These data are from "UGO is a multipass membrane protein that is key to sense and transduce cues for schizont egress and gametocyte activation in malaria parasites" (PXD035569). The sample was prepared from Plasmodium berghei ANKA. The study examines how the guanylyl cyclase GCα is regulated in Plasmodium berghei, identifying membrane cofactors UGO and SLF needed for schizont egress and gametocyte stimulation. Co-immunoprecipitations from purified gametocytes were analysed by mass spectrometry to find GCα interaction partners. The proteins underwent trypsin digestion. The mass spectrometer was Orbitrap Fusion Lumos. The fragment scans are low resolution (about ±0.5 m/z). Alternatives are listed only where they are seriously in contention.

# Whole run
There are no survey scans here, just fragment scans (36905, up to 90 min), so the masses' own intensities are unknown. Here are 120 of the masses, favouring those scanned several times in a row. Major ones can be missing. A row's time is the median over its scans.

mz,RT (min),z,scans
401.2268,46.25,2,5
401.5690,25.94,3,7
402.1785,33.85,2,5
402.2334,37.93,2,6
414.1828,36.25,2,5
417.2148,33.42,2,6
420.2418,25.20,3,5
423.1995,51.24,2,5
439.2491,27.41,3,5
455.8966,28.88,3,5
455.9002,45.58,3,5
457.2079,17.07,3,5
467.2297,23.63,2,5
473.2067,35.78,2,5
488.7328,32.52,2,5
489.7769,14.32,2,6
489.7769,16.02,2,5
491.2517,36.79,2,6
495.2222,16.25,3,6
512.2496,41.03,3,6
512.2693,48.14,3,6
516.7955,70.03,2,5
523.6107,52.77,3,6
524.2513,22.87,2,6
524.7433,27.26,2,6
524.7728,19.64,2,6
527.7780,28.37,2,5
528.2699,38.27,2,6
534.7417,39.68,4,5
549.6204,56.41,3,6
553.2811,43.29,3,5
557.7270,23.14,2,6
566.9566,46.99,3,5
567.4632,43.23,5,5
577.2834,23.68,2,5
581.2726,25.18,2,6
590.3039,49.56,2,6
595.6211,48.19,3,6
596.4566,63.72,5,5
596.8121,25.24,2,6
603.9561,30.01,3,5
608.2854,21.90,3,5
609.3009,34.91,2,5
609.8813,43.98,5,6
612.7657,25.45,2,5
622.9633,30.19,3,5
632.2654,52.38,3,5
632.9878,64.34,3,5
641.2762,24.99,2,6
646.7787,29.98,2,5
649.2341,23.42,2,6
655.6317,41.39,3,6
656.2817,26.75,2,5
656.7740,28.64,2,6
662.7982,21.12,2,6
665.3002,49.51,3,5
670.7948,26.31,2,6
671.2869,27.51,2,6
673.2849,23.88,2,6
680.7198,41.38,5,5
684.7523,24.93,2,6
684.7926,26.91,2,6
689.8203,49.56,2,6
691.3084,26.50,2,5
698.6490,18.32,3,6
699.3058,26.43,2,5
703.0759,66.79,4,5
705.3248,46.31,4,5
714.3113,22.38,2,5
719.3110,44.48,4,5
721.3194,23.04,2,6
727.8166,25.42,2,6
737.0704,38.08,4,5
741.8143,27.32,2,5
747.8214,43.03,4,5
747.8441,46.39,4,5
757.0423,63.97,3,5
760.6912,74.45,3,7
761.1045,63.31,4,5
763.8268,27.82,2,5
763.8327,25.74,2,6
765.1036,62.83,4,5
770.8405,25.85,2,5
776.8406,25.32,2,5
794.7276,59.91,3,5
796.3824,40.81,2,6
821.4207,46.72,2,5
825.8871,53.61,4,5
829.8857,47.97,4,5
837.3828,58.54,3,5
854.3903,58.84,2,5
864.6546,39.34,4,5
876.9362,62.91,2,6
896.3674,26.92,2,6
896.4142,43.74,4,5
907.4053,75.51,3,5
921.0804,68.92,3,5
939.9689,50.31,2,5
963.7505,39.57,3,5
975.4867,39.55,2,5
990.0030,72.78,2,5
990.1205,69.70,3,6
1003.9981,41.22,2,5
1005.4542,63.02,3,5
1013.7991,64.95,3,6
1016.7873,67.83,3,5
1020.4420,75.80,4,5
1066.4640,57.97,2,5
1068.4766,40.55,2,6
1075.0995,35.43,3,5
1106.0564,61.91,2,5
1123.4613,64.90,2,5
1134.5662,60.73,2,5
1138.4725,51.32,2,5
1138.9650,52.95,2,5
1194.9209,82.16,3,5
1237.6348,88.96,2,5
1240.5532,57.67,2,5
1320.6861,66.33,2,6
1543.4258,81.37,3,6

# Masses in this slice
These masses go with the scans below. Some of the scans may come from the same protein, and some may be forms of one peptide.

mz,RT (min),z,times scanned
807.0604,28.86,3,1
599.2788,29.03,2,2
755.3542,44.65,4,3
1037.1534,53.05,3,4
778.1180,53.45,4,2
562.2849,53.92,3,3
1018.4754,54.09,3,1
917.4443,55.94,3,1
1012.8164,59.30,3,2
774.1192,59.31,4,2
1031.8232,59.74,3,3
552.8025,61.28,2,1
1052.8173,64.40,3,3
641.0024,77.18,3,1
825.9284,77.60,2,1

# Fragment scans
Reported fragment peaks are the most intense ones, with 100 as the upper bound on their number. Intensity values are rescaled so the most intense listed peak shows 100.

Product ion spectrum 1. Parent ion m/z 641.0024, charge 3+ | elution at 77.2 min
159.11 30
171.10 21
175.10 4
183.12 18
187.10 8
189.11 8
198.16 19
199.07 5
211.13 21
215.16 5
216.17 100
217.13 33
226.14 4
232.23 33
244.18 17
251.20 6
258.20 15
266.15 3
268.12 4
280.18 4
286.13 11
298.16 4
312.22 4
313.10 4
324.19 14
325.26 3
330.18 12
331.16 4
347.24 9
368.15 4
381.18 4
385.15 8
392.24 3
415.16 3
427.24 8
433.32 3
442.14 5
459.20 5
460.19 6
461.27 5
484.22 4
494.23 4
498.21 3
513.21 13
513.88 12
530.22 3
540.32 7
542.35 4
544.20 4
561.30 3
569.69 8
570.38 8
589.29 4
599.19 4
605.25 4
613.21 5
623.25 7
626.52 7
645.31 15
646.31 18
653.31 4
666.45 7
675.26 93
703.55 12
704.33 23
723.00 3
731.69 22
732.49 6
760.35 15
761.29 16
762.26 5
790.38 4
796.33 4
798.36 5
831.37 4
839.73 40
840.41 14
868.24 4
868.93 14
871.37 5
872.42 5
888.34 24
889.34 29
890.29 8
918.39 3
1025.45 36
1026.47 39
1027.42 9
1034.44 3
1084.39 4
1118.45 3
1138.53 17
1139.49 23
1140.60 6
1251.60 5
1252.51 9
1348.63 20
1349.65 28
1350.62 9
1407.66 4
Match: (cam)-SVSELPILHQDWLNGR
Certainty: 85%
Fragment ions: 159.11 is immonium W, 175.10 is y1, 216.17 is a2, 226.14 is b2-H2O, 232.23 is y2, 244.18 is b2, 313.10 is b3-H2O, 459.20 is y4, 460.19 is b4, 513.21 is y8^2, 569.69 is y9^2, 626.52 is y10^2, 645.31 is y5, 675.26 is y11^2, 731.69 is y12^2 or b12^2, 760.35 is y6, 839.73 is y14^2, 871.37 is y7-NH3, 888.34 is y7, 889.34 is y15^2, 1025.45 is y8, 1138.53 is y9, 1251.60 is y10, 1348.63 is y11

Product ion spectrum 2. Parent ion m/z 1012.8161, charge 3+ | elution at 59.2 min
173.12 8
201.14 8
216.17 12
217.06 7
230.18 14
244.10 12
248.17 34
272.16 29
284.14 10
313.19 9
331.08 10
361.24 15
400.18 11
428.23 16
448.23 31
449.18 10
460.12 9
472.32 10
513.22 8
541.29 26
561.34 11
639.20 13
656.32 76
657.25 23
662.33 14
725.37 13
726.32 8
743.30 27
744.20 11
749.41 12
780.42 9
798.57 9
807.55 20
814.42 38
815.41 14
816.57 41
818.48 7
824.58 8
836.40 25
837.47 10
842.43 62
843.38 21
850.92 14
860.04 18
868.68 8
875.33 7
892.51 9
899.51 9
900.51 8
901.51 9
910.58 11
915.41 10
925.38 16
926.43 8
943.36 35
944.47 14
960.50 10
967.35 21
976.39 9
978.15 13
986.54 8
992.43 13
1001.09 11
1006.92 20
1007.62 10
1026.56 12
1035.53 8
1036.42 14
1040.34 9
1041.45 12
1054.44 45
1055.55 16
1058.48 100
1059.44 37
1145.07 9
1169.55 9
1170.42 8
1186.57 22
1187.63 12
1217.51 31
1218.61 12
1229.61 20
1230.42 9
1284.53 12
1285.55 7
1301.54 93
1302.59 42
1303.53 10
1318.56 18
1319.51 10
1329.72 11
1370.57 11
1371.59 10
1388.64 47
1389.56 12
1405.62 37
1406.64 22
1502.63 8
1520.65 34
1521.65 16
Match: RDGVLDSVTDQDSKDSTYSMSSTLSLTK
Certainty: 99%
Fragment ions: 244.10 is a2, 248.17 is y2, 272.16 is b2, 361.24 is y3, 400.18 is a4, 428.23 is b4, 448.23 is y4, 449.18 is y4 iso1, 472.32 is b9^2, 513.22 is a5, 541.29 is b5, 561.34 is y5, 656.32 is b6, 657.25 is b6 iso1, 662.33 is y6, 743.30 is b7, 744.20 is b7 iso1, 749.41 is y7, 814.42 is a8, 816.57 is b15^2, 818.48 is y8-H2O, 836.40 is y8, 837.47 is y8 iso1, 842.43 is b8, 843.38 is b8 iso1, 850.92 is b16-H2O^2, 860.04 is b16^2, 868.68 is y16^2, 901.51 is b17-H2O^2, 910.58 is b17^2, 915.41 is a9, 925.38 is b9-H2O, 943.36 is b9, 944.47 is b9 iso1, 967.35 is y9, 992.43 is b18^2, 1006.92 is precursor-H2O^3, 1026.56 is b19-H2O^2, 1035.53 is b19^2, 1041.45 is b10-NH3, 1054.44 is y10, 1055.55 is y10 iso1, 1058.48 is b10, 1059.44 is b10 iso1, 1186.57 is b11, 1187.63 is b11 iso1, 1217.51 is y11, 1218.61 is y11 iso1, 1229.61 is b23-H2O^2, 1284.53 is b12-NH3, 1285.55 is b12-NH3 iso1, 1301.54 is b12, 1302.59 is b12 iso1, 1318.56 is y12, 1319.51 is y12 iso1, 1329.72 is b25-H2O^2, 1370.57 is b13-H2O, 1388.64 is b13, 1389.56 is b13 iso1, 1405.62 is y13, 1406.64 is y13 iso1, 1520.65 is y14, 1521.65 is y14 iso1

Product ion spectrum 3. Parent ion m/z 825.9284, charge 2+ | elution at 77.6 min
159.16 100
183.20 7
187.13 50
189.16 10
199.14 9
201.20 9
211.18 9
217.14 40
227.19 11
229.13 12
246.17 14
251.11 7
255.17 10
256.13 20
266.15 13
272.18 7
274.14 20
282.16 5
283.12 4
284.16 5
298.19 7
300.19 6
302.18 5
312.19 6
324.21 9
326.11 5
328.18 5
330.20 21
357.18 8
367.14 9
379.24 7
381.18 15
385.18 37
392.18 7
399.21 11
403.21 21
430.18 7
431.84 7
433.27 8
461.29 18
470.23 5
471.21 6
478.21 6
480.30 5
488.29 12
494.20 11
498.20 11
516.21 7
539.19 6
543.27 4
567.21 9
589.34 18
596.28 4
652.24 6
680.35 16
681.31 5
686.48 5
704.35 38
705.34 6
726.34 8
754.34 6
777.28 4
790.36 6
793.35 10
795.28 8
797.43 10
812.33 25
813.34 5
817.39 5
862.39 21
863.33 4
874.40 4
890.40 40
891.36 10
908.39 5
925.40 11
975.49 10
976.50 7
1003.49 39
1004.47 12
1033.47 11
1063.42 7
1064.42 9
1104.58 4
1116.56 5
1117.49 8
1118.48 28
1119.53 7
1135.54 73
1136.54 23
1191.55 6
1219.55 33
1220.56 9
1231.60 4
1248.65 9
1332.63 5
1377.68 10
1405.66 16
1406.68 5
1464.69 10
Match: SVSELPILHQDWLN
Certainty: 99%
Fragment ions: 187.13 is b2, 229.13 is y2-NH3, 246.17 is y2 or a3, 256.13 is b3-H2O, 274.14 is b3, 385.18 is b4-H2O, 403.21 is b4, 488.29 is a5, 498.20 is b5-H2O, 516.21 is b5, 596.28 is b6-NH3, 680.35 is y11-H2O^2, 726.34 is b7, 795.28 is y6-NH3, 812.33 is y6, 813.34 is y6 iso1, 908.39 is y7-NH3, 925.40 is y7, 976.50 is b9, 1104.58 is b10, 1135.54 is y9, 1136.54 is y9 iso1, 1219.55 is b11, 1220.56 is b11 iso1, 1231.60 is y10-NH3, 1248.65 is y10, 1377.68 is y11, 1405.66 is b12, 1406.68 is b12 iso1, 1464.69 is y12

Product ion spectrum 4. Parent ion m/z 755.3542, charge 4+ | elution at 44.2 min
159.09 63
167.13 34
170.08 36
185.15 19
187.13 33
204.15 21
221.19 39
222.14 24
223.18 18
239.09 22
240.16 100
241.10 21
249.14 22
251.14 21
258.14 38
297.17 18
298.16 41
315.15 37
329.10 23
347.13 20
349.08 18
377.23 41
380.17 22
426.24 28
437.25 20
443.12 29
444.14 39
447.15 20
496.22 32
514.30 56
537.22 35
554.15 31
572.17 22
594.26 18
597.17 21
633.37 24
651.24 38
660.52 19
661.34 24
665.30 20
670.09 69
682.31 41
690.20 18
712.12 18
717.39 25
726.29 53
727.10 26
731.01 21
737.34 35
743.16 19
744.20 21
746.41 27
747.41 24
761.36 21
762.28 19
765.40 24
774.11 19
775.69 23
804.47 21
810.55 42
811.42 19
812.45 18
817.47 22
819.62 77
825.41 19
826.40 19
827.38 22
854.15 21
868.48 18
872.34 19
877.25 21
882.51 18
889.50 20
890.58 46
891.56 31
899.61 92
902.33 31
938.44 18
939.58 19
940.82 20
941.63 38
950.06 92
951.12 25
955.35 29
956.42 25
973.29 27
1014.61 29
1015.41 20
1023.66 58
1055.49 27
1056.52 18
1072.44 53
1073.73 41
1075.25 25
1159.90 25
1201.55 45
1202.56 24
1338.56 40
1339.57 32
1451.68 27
Match: EKWQQGN(deam)TFTC(cam)SVLHEGLHNHHTEK
Certainty: 85%
Runners-up: EKWQQ(deam)GNTFTC(cam)SVLHEGLHNHHTEK (prob. 10%)
Fragment ions under the best match: 159.09 is immonium W, 258.14 is b2, 377.23 is y3, 426.24 is b3-H2O, 444.14 is b3, 514.30 is y4, 572.17 is b4, 651.24 is y5, 726.29 is y12^2, 765.40 is y6, 819.62 is y14^2, 872.34 is b7, 899.61 is y15^2, 902.33 is y7, 950.06 is y16^2, 955.35 is b8-H2O, 1014.61 is y17-H2O^2, 1023.66 is y17^2, 1055.49 is y9-NH3, 1056.52 is y9-NH3 iso1, 1072.44 is y9, 1073.73 is y18^2, 1159.90 is y20^2, 1201.55 is y10, 1202.56 is y10 iso1, 1338.56 is y11, 1339.57 is y11 iso1, 1451.68 is y12

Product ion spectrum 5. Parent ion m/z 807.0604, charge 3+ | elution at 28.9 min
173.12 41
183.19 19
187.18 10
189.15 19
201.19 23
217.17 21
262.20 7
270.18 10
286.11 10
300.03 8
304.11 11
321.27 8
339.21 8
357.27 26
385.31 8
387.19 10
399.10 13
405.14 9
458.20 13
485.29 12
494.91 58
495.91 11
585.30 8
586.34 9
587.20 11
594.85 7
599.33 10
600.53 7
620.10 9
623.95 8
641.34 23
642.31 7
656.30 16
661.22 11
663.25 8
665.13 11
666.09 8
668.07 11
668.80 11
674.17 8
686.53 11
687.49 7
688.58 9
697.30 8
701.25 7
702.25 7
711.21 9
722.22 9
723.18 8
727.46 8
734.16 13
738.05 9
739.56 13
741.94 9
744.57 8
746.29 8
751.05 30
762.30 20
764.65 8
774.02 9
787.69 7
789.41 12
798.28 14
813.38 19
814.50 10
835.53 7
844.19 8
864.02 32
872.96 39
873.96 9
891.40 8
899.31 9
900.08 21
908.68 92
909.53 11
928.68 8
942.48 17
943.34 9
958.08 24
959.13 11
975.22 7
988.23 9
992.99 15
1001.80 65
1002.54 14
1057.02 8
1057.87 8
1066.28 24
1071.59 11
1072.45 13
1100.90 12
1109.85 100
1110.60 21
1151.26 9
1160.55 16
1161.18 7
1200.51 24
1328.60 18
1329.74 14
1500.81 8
Match: VTSESVAEDGDKEEEGDRKPIK isolated at M+1
Certainty: 99%
Fragment ions: 173.12 is a2, 321.27 is y5^2, 357.27 is y3, 399.10 is b4-H2O, 485.29 is y4, 494.91 is y13-H2O^3, 585.30 is b6-H2O, 641.34 is y5, 642.31 is y5 iso1, 711.21 is y19^3, 722.22 is y12^2, 741.94 is y13-H2O^2, 751.05 is y13^2, 813.38 is y7, 814.50 is y7 iso1, 864.02 is y15-H2O^2, 872.96 is y15^2, 908.68 is y16^2, 942.48 is y8, 943.34 is y8 iso1, 958.08 is y17^2, 975.22 is b10, 1001.80 is y18^2, 1071.59 is y9, 1109.85 is y20^2, 1200.51 is y10, 1328.60 is y11, 1329.74 is y11 iso1, 1500.81 is y13

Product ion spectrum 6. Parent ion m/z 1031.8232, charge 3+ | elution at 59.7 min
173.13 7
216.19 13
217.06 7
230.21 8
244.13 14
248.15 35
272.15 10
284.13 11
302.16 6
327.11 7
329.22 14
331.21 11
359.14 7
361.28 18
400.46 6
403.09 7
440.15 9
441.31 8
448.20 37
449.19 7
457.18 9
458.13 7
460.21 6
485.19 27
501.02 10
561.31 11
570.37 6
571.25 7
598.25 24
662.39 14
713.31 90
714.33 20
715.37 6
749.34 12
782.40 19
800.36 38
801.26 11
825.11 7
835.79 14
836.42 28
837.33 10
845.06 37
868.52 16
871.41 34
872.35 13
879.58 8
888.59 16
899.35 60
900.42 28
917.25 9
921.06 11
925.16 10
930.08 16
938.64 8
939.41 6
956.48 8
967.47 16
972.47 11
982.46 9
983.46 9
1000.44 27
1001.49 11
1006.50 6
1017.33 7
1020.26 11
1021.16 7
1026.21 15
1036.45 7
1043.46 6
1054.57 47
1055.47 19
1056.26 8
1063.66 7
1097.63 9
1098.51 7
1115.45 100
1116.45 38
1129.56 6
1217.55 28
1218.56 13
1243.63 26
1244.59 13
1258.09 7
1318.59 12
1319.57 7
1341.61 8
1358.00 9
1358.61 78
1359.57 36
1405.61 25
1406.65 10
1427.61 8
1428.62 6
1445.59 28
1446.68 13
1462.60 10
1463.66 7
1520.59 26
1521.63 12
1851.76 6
Relative to scan 2, the neutral mass is about 57.02 Da heavier. The peaks in common include scan 2's y8, y9, y10, y11, y12, y13, y14 and y16^2. Shifted by that mass: that scan's b2 to 329.22, b4 to 485.19, b5 to 598.25, b6 to 713.31, b7 to 800.36.
Match: RD(cam)GVLDSVTDQDSKDSTYSMSSTLSLTK
Certainty: 55%
Fragment ions: 230.21 is y2-H2O, 248.15 is y2, 329.22 is b2, 361.28 is y3, 448.20 is y4, 449.19 is y4 iso1, 457.18 is a4, 485.19 is b4, 501.02 is b9^2, 561.31 is y5, 570.37 is a5, 598.25 is b5, 662.39 is y6, 713.31 is b6, 714.33 is b6 iso1, 749.34 is y7, 782.40 is b7-H2O or b21^3, 800.36 is b7, 801.26 is b7 iso1, 825.11 is y15^2, 835.79 is b15-H2O^2, 836.42 is y8, 837.33 is y8 iso1, 845.06 is b15^2, 868.52 is y16^2, 871.41 is a8, 879.58 is b16-H2O^2, 888.59 is b16^2, 899.35 is b8, 900.42 is b8 iso1, 930.08 is b17-H2O^2, 967.47 is y9, 972.47 is a9, 982.46 is b9-H2O, 1000.44 is b9, 1001.49 is b9 iso1, 1020.26 is b18^2, 1036.45 is y10-H2O, 1054.57 is y10, 1055.47 is y10 iso1, 1115.45 is b10, 1116.45 is b10 iso1, 1129.56 is b20^2, 1217.55 is y11, 1218.56 is y11 iso1, 1243.63 is b11, 1244.59 is b11 iso1, 1258.09 is b23-H2O^2, 1318.59 is y12, 1319.57 is y12 iso1, 1341.61 is b12-NH3, 1358.61 is b12, 1359.57 is b12 iso1, 1405.61 is y13, 1406.65 is y13 iso1, 1427.61 is b13-H2O, 1445.59 is b13, 1446.68 is b13 iso1, 1520.59 is y14, 1521.63 is y14 iso1

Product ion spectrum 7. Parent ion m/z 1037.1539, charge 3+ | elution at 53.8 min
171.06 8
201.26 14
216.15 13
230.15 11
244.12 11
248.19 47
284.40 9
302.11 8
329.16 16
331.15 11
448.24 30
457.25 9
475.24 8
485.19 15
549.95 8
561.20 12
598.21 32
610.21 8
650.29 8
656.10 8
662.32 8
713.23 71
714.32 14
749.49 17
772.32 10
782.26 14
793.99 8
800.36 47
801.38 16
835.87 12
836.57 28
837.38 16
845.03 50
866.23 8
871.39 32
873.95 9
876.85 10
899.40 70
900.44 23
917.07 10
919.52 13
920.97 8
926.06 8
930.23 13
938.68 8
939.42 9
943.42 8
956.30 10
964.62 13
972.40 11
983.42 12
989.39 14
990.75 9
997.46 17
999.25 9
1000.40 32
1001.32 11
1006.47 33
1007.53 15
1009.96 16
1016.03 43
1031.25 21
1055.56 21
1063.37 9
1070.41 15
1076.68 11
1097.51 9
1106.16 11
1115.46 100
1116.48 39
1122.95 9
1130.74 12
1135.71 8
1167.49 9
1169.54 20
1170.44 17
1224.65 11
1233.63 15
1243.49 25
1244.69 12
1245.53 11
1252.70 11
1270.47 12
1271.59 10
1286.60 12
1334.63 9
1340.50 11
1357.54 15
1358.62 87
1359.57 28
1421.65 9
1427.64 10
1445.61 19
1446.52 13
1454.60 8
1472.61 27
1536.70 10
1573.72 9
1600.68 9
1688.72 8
Relative to scan 2, the neutral mass is about 73.01 Da heavier. The peaks in common include scan 2's y2, y4, y5, y6, y7 and y8.
Match: RD(cam)GVLDSVTDQDSKDSTYSM(ox)SSTLSLTK
Certainty: 60%
Runners-up: (cam)-RDGVLDSVTDQDSKDSTYSM(ox)SSTLSLTK (prob. 10%)
Fragment ions under the best match: 230.15 is y2-H2O, 248.19 is y2, 329.16 is b2, 448.24 is y4, 457.25 is a4, 485.19 is b4, 561.20 is y5, 598.21 is b5, 662.32 is y6, 713.23 is b6, 714.32 is b6 iso1, 749.49 is y7, 800.36 is b7, 801.38 is b7 iso1, 835.87 is b15-H2O^2, 836.57 is y8, 837.38 is y8 iso1, 845.03 is b15^2, 871.39 is a8, 876.85 is y16^2, 899.40 is b8, 900.44 is b8 iso1, 939.42 is b17^2, 983.42 is y9, 1000.40 is b9, 1001.32 is b9 iso1, 1031.25 is precursor-H2O^3, 1070.41 is y10, 1106.16 is y20^2, 1115.46 is b10, 1116.48 is b10 iso1, 1224.65 is b22^2, 1233.63 is y11, 1243.49 is b11, 1334.63 is y12, 1340.50 is b12-H2O, 1358.62 is b12, 1359.57 is b12 iso1, 1421.65 is y13, 1427.64 is b13-H2O, 1445.61 is b13, 1446.52 is b13 iso1, 1536.70 is y14, 1573.72 is b14, 1688.72 is b15

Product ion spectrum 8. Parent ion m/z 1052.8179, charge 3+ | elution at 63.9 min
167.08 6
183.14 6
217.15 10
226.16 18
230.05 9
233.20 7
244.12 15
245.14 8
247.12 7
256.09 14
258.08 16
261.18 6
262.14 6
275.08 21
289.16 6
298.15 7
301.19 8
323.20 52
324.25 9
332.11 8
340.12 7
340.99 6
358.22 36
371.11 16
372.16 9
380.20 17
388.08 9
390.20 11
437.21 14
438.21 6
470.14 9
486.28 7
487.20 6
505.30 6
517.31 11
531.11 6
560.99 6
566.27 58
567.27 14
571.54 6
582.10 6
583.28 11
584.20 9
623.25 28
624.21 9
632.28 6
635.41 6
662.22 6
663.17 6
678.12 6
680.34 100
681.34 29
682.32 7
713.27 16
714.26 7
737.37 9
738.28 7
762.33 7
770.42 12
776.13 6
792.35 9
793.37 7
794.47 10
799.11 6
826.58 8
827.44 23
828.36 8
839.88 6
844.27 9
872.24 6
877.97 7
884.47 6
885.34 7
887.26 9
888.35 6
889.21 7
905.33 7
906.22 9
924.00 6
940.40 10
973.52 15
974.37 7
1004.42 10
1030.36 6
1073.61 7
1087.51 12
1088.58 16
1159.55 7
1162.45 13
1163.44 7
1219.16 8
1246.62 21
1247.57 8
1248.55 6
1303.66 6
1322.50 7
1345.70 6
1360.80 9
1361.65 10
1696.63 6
Match: NC(cam)GGDC(cam)KPC(cam)IC(cam)TGSEVSSVFIFPPKPKD
Certainty: 98%
Fragment ions: 244.12 is y2-H2O or y4^2, 247.12 is a2, 258.08 is b2-NH3, 262.14 is y2, 275.08 is b2, 332.11 is b3, 371.11 is b4-H2O, 566.27 is y5-H2O, 567.27 is y5-H2O iso1, 792.35 is b7, 872.24 is b8-NH3, 1088.58 is y9, 1162.45 is b10, 1163.44 is b10 iso1, 1322.50 is b11, 1361.65 is y12, 1696.63 is b15

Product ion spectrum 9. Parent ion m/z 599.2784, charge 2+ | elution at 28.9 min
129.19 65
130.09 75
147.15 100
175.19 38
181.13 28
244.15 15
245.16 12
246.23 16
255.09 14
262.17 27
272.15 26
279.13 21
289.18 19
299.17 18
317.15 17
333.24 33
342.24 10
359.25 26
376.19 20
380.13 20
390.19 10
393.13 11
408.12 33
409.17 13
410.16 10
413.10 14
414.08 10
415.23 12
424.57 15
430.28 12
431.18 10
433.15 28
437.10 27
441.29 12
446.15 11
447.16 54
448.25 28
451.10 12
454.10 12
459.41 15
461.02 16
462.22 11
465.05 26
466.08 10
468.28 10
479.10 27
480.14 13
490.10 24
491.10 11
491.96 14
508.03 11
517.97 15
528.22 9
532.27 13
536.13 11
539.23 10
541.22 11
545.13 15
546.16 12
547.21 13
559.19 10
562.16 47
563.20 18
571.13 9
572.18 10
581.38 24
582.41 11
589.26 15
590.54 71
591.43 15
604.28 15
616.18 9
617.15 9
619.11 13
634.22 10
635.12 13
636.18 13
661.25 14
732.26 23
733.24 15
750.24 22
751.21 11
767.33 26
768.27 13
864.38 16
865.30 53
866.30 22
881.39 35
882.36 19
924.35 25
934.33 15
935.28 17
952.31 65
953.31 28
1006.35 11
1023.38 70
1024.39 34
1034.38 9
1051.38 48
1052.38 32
Match: QTRYSN(deam)NADK
Certainty: 60%
Runners-up: QTRYSNN(deam)ADK (prob. 40%)
Fragment ions under the best match: 147.15 is y1, 262.17 is y2, 333.24 is y3, 447.16 is y4, 532.27 is b4-NH3, 545.13 is y5-NH3, 562.16 is y5, 563.20 is y5 iso1, 590.54 is precursor-H2O^2, 636.18 is b5, 865.30 is b7, 866.30 is b7 iso1, 1034.38 is b9-NH3, 1051.38 is b9, 1052.38 is b9 iso1

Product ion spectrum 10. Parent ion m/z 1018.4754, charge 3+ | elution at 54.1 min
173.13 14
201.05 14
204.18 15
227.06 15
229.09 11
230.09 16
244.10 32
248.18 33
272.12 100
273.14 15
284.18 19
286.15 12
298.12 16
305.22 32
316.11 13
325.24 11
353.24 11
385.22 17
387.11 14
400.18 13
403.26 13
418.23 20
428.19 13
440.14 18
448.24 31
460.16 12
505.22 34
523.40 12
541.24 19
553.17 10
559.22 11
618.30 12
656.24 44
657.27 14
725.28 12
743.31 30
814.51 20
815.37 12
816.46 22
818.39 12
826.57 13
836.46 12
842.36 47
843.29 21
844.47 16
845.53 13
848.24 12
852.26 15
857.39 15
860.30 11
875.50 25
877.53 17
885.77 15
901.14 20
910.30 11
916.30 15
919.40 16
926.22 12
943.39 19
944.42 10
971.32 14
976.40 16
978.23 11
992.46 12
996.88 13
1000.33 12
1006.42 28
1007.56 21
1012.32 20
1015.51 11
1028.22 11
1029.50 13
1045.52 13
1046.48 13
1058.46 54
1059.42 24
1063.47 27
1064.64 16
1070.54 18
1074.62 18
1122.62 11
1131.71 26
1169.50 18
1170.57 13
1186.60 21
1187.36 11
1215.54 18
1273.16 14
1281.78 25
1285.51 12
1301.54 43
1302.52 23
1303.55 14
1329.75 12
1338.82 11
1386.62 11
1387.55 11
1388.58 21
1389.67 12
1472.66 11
Relative to scan 2, this peptide measures about 16.98 Da heavier. Shared peaks include that scan's b8, b9, b10, b16^2, b18^2, y2, y4 and y8.
Match: RDGVLDSVTDQ(deam)DSKDSTYSM(ox)SSTLSLTK
Certainty: 85%
Fragment ions: 230.09 is y2-H2O, 244.10 is a2, 248.18 is y2, 272.12 is b2, 400.18 is a4, 428.19 is b4, 448.24 is y4, 541.24 is b5, 656.24 is b6, 657.27 is b6 iso1, 725.28 is b7-H2O, 743.31 is b7, 818.39 is y8-H2O, 836.46 is y8, 842.36 is b8, 843.29 is b8 iso1, 860.30 is b16^2, 943.39 is b9, 944.42 is b9 iso1, 992.46 is b18^2, 1058.46 is b10, 1059.42 is b10 iso1, 1070.54 is y10, 1169.50 is b11-H2O, 1170.57 is b11-H2O iso1, 1215.54 is y11-H2O, 1285.51 is b12-NH3

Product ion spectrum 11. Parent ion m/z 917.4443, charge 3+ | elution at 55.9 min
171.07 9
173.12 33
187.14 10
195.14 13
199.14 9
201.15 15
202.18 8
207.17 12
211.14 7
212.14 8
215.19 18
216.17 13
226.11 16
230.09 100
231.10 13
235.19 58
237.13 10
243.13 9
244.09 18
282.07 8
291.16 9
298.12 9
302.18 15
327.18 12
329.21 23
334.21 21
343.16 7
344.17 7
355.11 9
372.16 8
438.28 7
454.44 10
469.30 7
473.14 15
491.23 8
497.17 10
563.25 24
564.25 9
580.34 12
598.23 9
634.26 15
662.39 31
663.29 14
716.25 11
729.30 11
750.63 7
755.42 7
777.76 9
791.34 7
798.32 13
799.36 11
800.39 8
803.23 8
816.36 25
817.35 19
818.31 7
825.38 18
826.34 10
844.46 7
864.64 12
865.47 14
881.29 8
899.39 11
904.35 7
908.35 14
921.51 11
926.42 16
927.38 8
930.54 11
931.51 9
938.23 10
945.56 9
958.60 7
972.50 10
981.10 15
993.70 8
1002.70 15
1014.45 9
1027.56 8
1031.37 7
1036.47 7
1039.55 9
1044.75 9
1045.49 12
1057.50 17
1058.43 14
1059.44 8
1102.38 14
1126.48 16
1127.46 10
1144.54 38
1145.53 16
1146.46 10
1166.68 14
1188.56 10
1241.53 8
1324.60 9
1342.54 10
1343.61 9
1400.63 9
Match: TQVPHVYTMSPTKEEMTQNEVSIT
Certainty: 90%
Fragment ions: 212.14 is b2-H2O, 230.09 is b2, 282.07 is b5^2, 302.18 is y3-H2O, 329.21 is b3, 563.25 is b5, 564.25 is b5 iso1, 662.39 is b6 or y6, 755.42 is y13^2, 791.34 is b14-H2O^2, 825.38 is b7, 826.34 is b7 iso1, 921.51 is b16-H2O^2, 926.42 is b8, 927.38 is b8 iso1, 930.54 is b16^2, 981.10 is b17^2, 1057.50 is b9, 1058.43 is b9 iso1, 1126.48 is b10-H2O, 1144.54 is b10, 1145.53 is b10 iso1, 1166.68 is b20^2, 1241.53 is b11, 1342.54 is b12, 1343.61 is b12 iso1

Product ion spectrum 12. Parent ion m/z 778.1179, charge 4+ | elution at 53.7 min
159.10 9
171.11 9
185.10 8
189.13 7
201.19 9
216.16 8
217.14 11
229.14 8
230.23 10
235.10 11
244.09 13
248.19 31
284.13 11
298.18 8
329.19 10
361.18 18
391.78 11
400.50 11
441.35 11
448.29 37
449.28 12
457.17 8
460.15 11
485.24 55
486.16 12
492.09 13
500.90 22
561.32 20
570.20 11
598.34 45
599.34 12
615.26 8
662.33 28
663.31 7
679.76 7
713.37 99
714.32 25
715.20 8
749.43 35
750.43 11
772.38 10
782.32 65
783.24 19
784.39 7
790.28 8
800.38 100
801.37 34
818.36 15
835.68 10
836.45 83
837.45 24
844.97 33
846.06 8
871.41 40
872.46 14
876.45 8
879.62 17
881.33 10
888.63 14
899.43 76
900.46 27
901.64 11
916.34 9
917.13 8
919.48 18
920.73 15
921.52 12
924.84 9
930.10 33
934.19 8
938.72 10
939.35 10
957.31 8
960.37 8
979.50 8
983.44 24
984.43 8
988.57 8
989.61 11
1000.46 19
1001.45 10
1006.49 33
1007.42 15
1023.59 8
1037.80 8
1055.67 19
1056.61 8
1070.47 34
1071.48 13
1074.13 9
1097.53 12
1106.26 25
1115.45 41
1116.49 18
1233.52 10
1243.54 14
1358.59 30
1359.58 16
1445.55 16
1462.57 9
Match: RD(cam)GVLDSVTDQDSKDSTYSM(ox)SSTLSLTK
Certainty: 40%
Runners-up: (cam)-RDGVLDSVTDQDSKDSTYSM(ox)SSTLSLTK (prob. 30%)
Fragment ions under the best match: 248.19 is y2, 329.19 is b2, 361.18 is y3, 448.29 is y4, 449.28 is y4 iso1, 485.24 is b4, 486.16 is b4 iso1, 500.90 is b9^2, 561.32 is y5, 598.34 is b5, 599.34 is b5 iso1, 662.33 is y6, 663.31 is y6 iso1, 679.76 is b12^2, 713.37 is b6, 714.32 is b6 iso1, 749.43 is y7, 750.43 is y7 iso1, 772.38 is a7, 782.32 is b7-H2O, 783.24 is b7-H2O iso1, 800.38 is b7, 801.37 is b7 iso1, 836.45 is y8, 837.45 is y8 iso1, 844.97 is b15^2, 871.41 is a8, 876.45 is y16^2, 879.62 is b16-H2O^2, 888.63 is b16^2, 899.43 is b8, 900.46 is b8 iso1, 930.10 is b17-H2O^2, 934.19 is y17^2, 983.44 is y9 or b9-NH3, 1000.46 is b9, 1001.45 is b9 iso1, 1055.67 is y19^2, 1070.47 is y10, 1071.48 is y10 iso1, 1106.26 is y20^2, 1115.45 is b10, 1116.49 is b10 iso1, 1233.52 is y11, 1243.54 is b11, 1358.59 is b12, 1359.58 is b12 iso1, 1445.55 is b13

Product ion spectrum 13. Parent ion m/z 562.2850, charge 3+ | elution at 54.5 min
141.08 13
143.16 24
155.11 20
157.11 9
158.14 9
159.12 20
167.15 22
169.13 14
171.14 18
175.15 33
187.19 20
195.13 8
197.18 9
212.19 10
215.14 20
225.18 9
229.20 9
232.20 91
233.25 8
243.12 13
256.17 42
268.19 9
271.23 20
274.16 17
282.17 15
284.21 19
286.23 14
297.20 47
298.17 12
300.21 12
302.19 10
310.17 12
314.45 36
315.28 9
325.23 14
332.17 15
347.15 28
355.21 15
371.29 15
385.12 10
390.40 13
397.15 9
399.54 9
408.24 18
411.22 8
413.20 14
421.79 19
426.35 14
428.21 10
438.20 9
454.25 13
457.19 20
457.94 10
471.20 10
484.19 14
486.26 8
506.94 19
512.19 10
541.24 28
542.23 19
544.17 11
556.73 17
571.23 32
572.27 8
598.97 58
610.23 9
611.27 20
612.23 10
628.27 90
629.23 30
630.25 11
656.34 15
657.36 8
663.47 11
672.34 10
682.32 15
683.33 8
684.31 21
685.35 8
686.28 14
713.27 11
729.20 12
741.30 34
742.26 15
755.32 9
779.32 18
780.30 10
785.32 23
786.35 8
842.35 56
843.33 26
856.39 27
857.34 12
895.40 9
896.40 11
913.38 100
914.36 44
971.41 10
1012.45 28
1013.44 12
Match: GGAVKQGPN(deam)LYGFYGR
Certainty: 75%
Runners-up: GGAVKQ(deam)GPNLYGFYGR (prob. 5%)
Fragment ions under the best match: 175.15 is y1, 232.20 is y2, 413.20 is b5, 541.24 is b6, 544.17 is y9^2 or b11^2

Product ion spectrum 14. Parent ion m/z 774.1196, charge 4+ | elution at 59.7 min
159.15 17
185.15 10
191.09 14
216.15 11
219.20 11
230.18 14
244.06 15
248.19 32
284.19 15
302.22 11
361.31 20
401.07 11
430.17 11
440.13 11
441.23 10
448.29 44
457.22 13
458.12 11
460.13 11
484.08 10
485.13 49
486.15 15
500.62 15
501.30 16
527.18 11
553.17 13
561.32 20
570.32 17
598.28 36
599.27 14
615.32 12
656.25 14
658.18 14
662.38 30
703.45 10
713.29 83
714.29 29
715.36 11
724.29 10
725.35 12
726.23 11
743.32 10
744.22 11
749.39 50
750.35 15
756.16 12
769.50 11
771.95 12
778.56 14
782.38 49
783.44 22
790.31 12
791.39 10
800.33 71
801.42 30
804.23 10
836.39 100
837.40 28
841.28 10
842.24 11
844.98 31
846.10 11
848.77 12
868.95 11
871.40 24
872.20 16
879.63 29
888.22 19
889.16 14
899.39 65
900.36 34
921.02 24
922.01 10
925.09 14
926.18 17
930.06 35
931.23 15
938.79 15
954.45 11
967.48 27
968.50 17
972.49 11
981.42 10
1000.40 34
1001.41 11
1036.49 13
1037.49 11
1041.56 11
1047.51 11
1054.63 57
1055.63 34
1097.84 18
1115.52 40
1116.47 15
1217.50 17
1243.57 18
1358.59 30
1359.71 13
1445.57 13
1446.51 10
Match: RD(cam)GVLDSVTDQDSKDSTYSMSSTLSLTK
Certainty: 45%
Runners-up: (cam)-RDGVLDSVTDQDSKDSTYSMSSTLSLTK (prob. 20%)
Fragment ions under the best match: 248.19 is y2, 361.31 is y3, 430.17 is y4-H2O, 448.29 is y4, 457.22 is a4, 485.13 is b4, 486.15 is b4 iso1, 561.32 is y5, 570.32 is a5, 598.28 is b5, 599.27 is b5 iso1, 662.38 is y6, 703.45 is y13^2, 713.29 is b6, 714.29 is b6 iso1, 749.39 is y7, 750.35 is y7 iso1, 782.38 is b21^3 or b7-H2O, 800.33 is b7, 801.42 is b7 iso1, 836.39 is y8, 837.40 is y8 iso1, 844.98 is b15^2, 871.40 is a8, 899.39 is b8, 900.36 is b8 iso1, 926.18 is y17^2, 930.06 is b17-H2O^2, 938.79 is b17^2, 967.48 is y9, 968.50 is y9 iso1, 972.49 is a9, 1000.40 is b9, 1001.41 is b9 iso1, 1036.49 is y10-H2O, 1047.51 is y19^2, 1054.63 is y10, 1055.63 is y10 iso1, 1115.52 is b10, 1116.47 is b10 iso1, 1217.50 is y11, 1243.57 is b11, 1358.59 is b12, 1359.71 is b12 iso1, 1445.57 is b13, 1446.51 is b13 iso1

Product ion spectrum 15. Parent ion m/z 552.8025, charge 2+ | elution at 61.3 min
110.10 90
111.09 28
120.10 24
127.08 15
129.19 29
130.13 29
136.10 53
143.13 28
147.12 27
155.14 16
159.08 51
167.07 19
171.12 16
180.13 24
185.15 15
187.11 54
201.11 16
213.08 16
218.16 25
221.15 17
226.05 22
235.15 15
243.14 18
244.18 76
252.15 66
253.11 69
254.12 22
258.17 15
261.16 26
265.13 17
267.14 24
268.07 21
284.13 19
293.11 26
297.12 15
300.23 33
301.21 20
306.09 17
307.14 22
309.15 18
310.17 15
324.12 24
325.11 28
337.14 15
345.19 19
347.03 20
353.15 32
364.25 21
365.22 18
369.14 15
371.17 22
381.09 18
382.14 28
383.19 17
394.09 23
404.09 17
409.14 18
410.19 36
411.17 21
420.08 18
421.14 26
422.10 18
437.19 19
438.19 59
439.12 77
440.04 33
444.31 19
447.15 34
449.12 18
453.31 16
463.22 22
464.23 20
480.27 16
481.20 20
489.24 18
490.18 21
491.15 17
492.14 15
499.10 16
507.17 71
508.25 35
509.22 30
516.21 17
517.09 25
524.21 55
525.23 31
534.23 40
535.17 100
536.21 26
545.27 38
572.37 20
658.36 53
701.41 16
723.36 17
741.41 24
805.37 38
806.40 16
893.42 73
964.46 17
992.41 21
Match: DALM(ox)ISLTPK
Certainty: 90%
Fragment ions: 147.12 is y1, 159.08 is a2, 187.11 is b2, 244.18 is y2, 300.23 is b3, 345.19 is y3, 447.15 is b4, 545.27 is y5, 658.36 is y6, 805.37 is y7, 806.40 is y7 iso1

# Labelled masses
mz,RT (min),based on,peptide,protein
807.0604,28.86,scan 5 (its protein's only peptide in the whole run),VTSESVAEDGDKEEEGDRKPIK isolated at M+1,"60S ribosomal protein L5, putative (A0A509ANB0) (rests on one peptide)"
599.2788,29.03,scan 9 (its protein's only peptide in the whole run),QTRYSN(deam)NADK (site uncertain),Sporozoite and liver stage asparagine-rich protein (A0A509AJ98) (rests on one peptide)
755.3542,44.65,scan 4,EKWQQGN(deam)TFTC(cam)SVLHEGLHNHHTEK (site uncertain),-
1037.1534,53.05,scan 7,RD(cam)GVLDSVTDQDSKDSTYSM(ox)SSTLSLTK (uncertain),-
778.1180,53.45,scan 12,RD(cam)GVLDSVTDQDSKDSTYSM(ox)SSTLSLTK (only a guess),-
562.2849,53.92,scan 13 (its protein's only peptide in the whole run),GGAVKQGPN(deam)LYGFYGR (site uncertain),"Cytochrome c, putative (A0A509ALF3) (rests on one peptide)"
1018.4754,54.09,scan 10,RDGVLDSVTDQ(deam)DSKDSTYSM(ox)SSTLSLTK,-
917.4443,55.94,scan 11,TQVPHVYTMSPTKEEMTQNEVSIT,-
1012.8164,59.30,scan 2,RDGVLDSVTDQDSKDSTYSMSSTLSLTK,-
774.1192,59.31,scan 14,RD(cam)GVLDSVTDQDSKDSTYSMSSTLSLTK (only a guess),-
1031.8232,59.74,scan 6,RD(cam)GVLDSVTDQDSKDSTYSMSSTLSLTK (uncertain),-
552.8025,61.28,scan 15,DALM(ox)ISLTPK,-
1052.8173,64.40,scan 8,NC(cam)GGDC(cam)KPC(cam)IC(cam)TGSEVSSVFIFPPKPKD,-
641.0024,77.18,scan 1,(cam)-SVSELPILHQDWLNGR,-
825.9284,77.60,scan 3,SVSELPILHQDWLN,-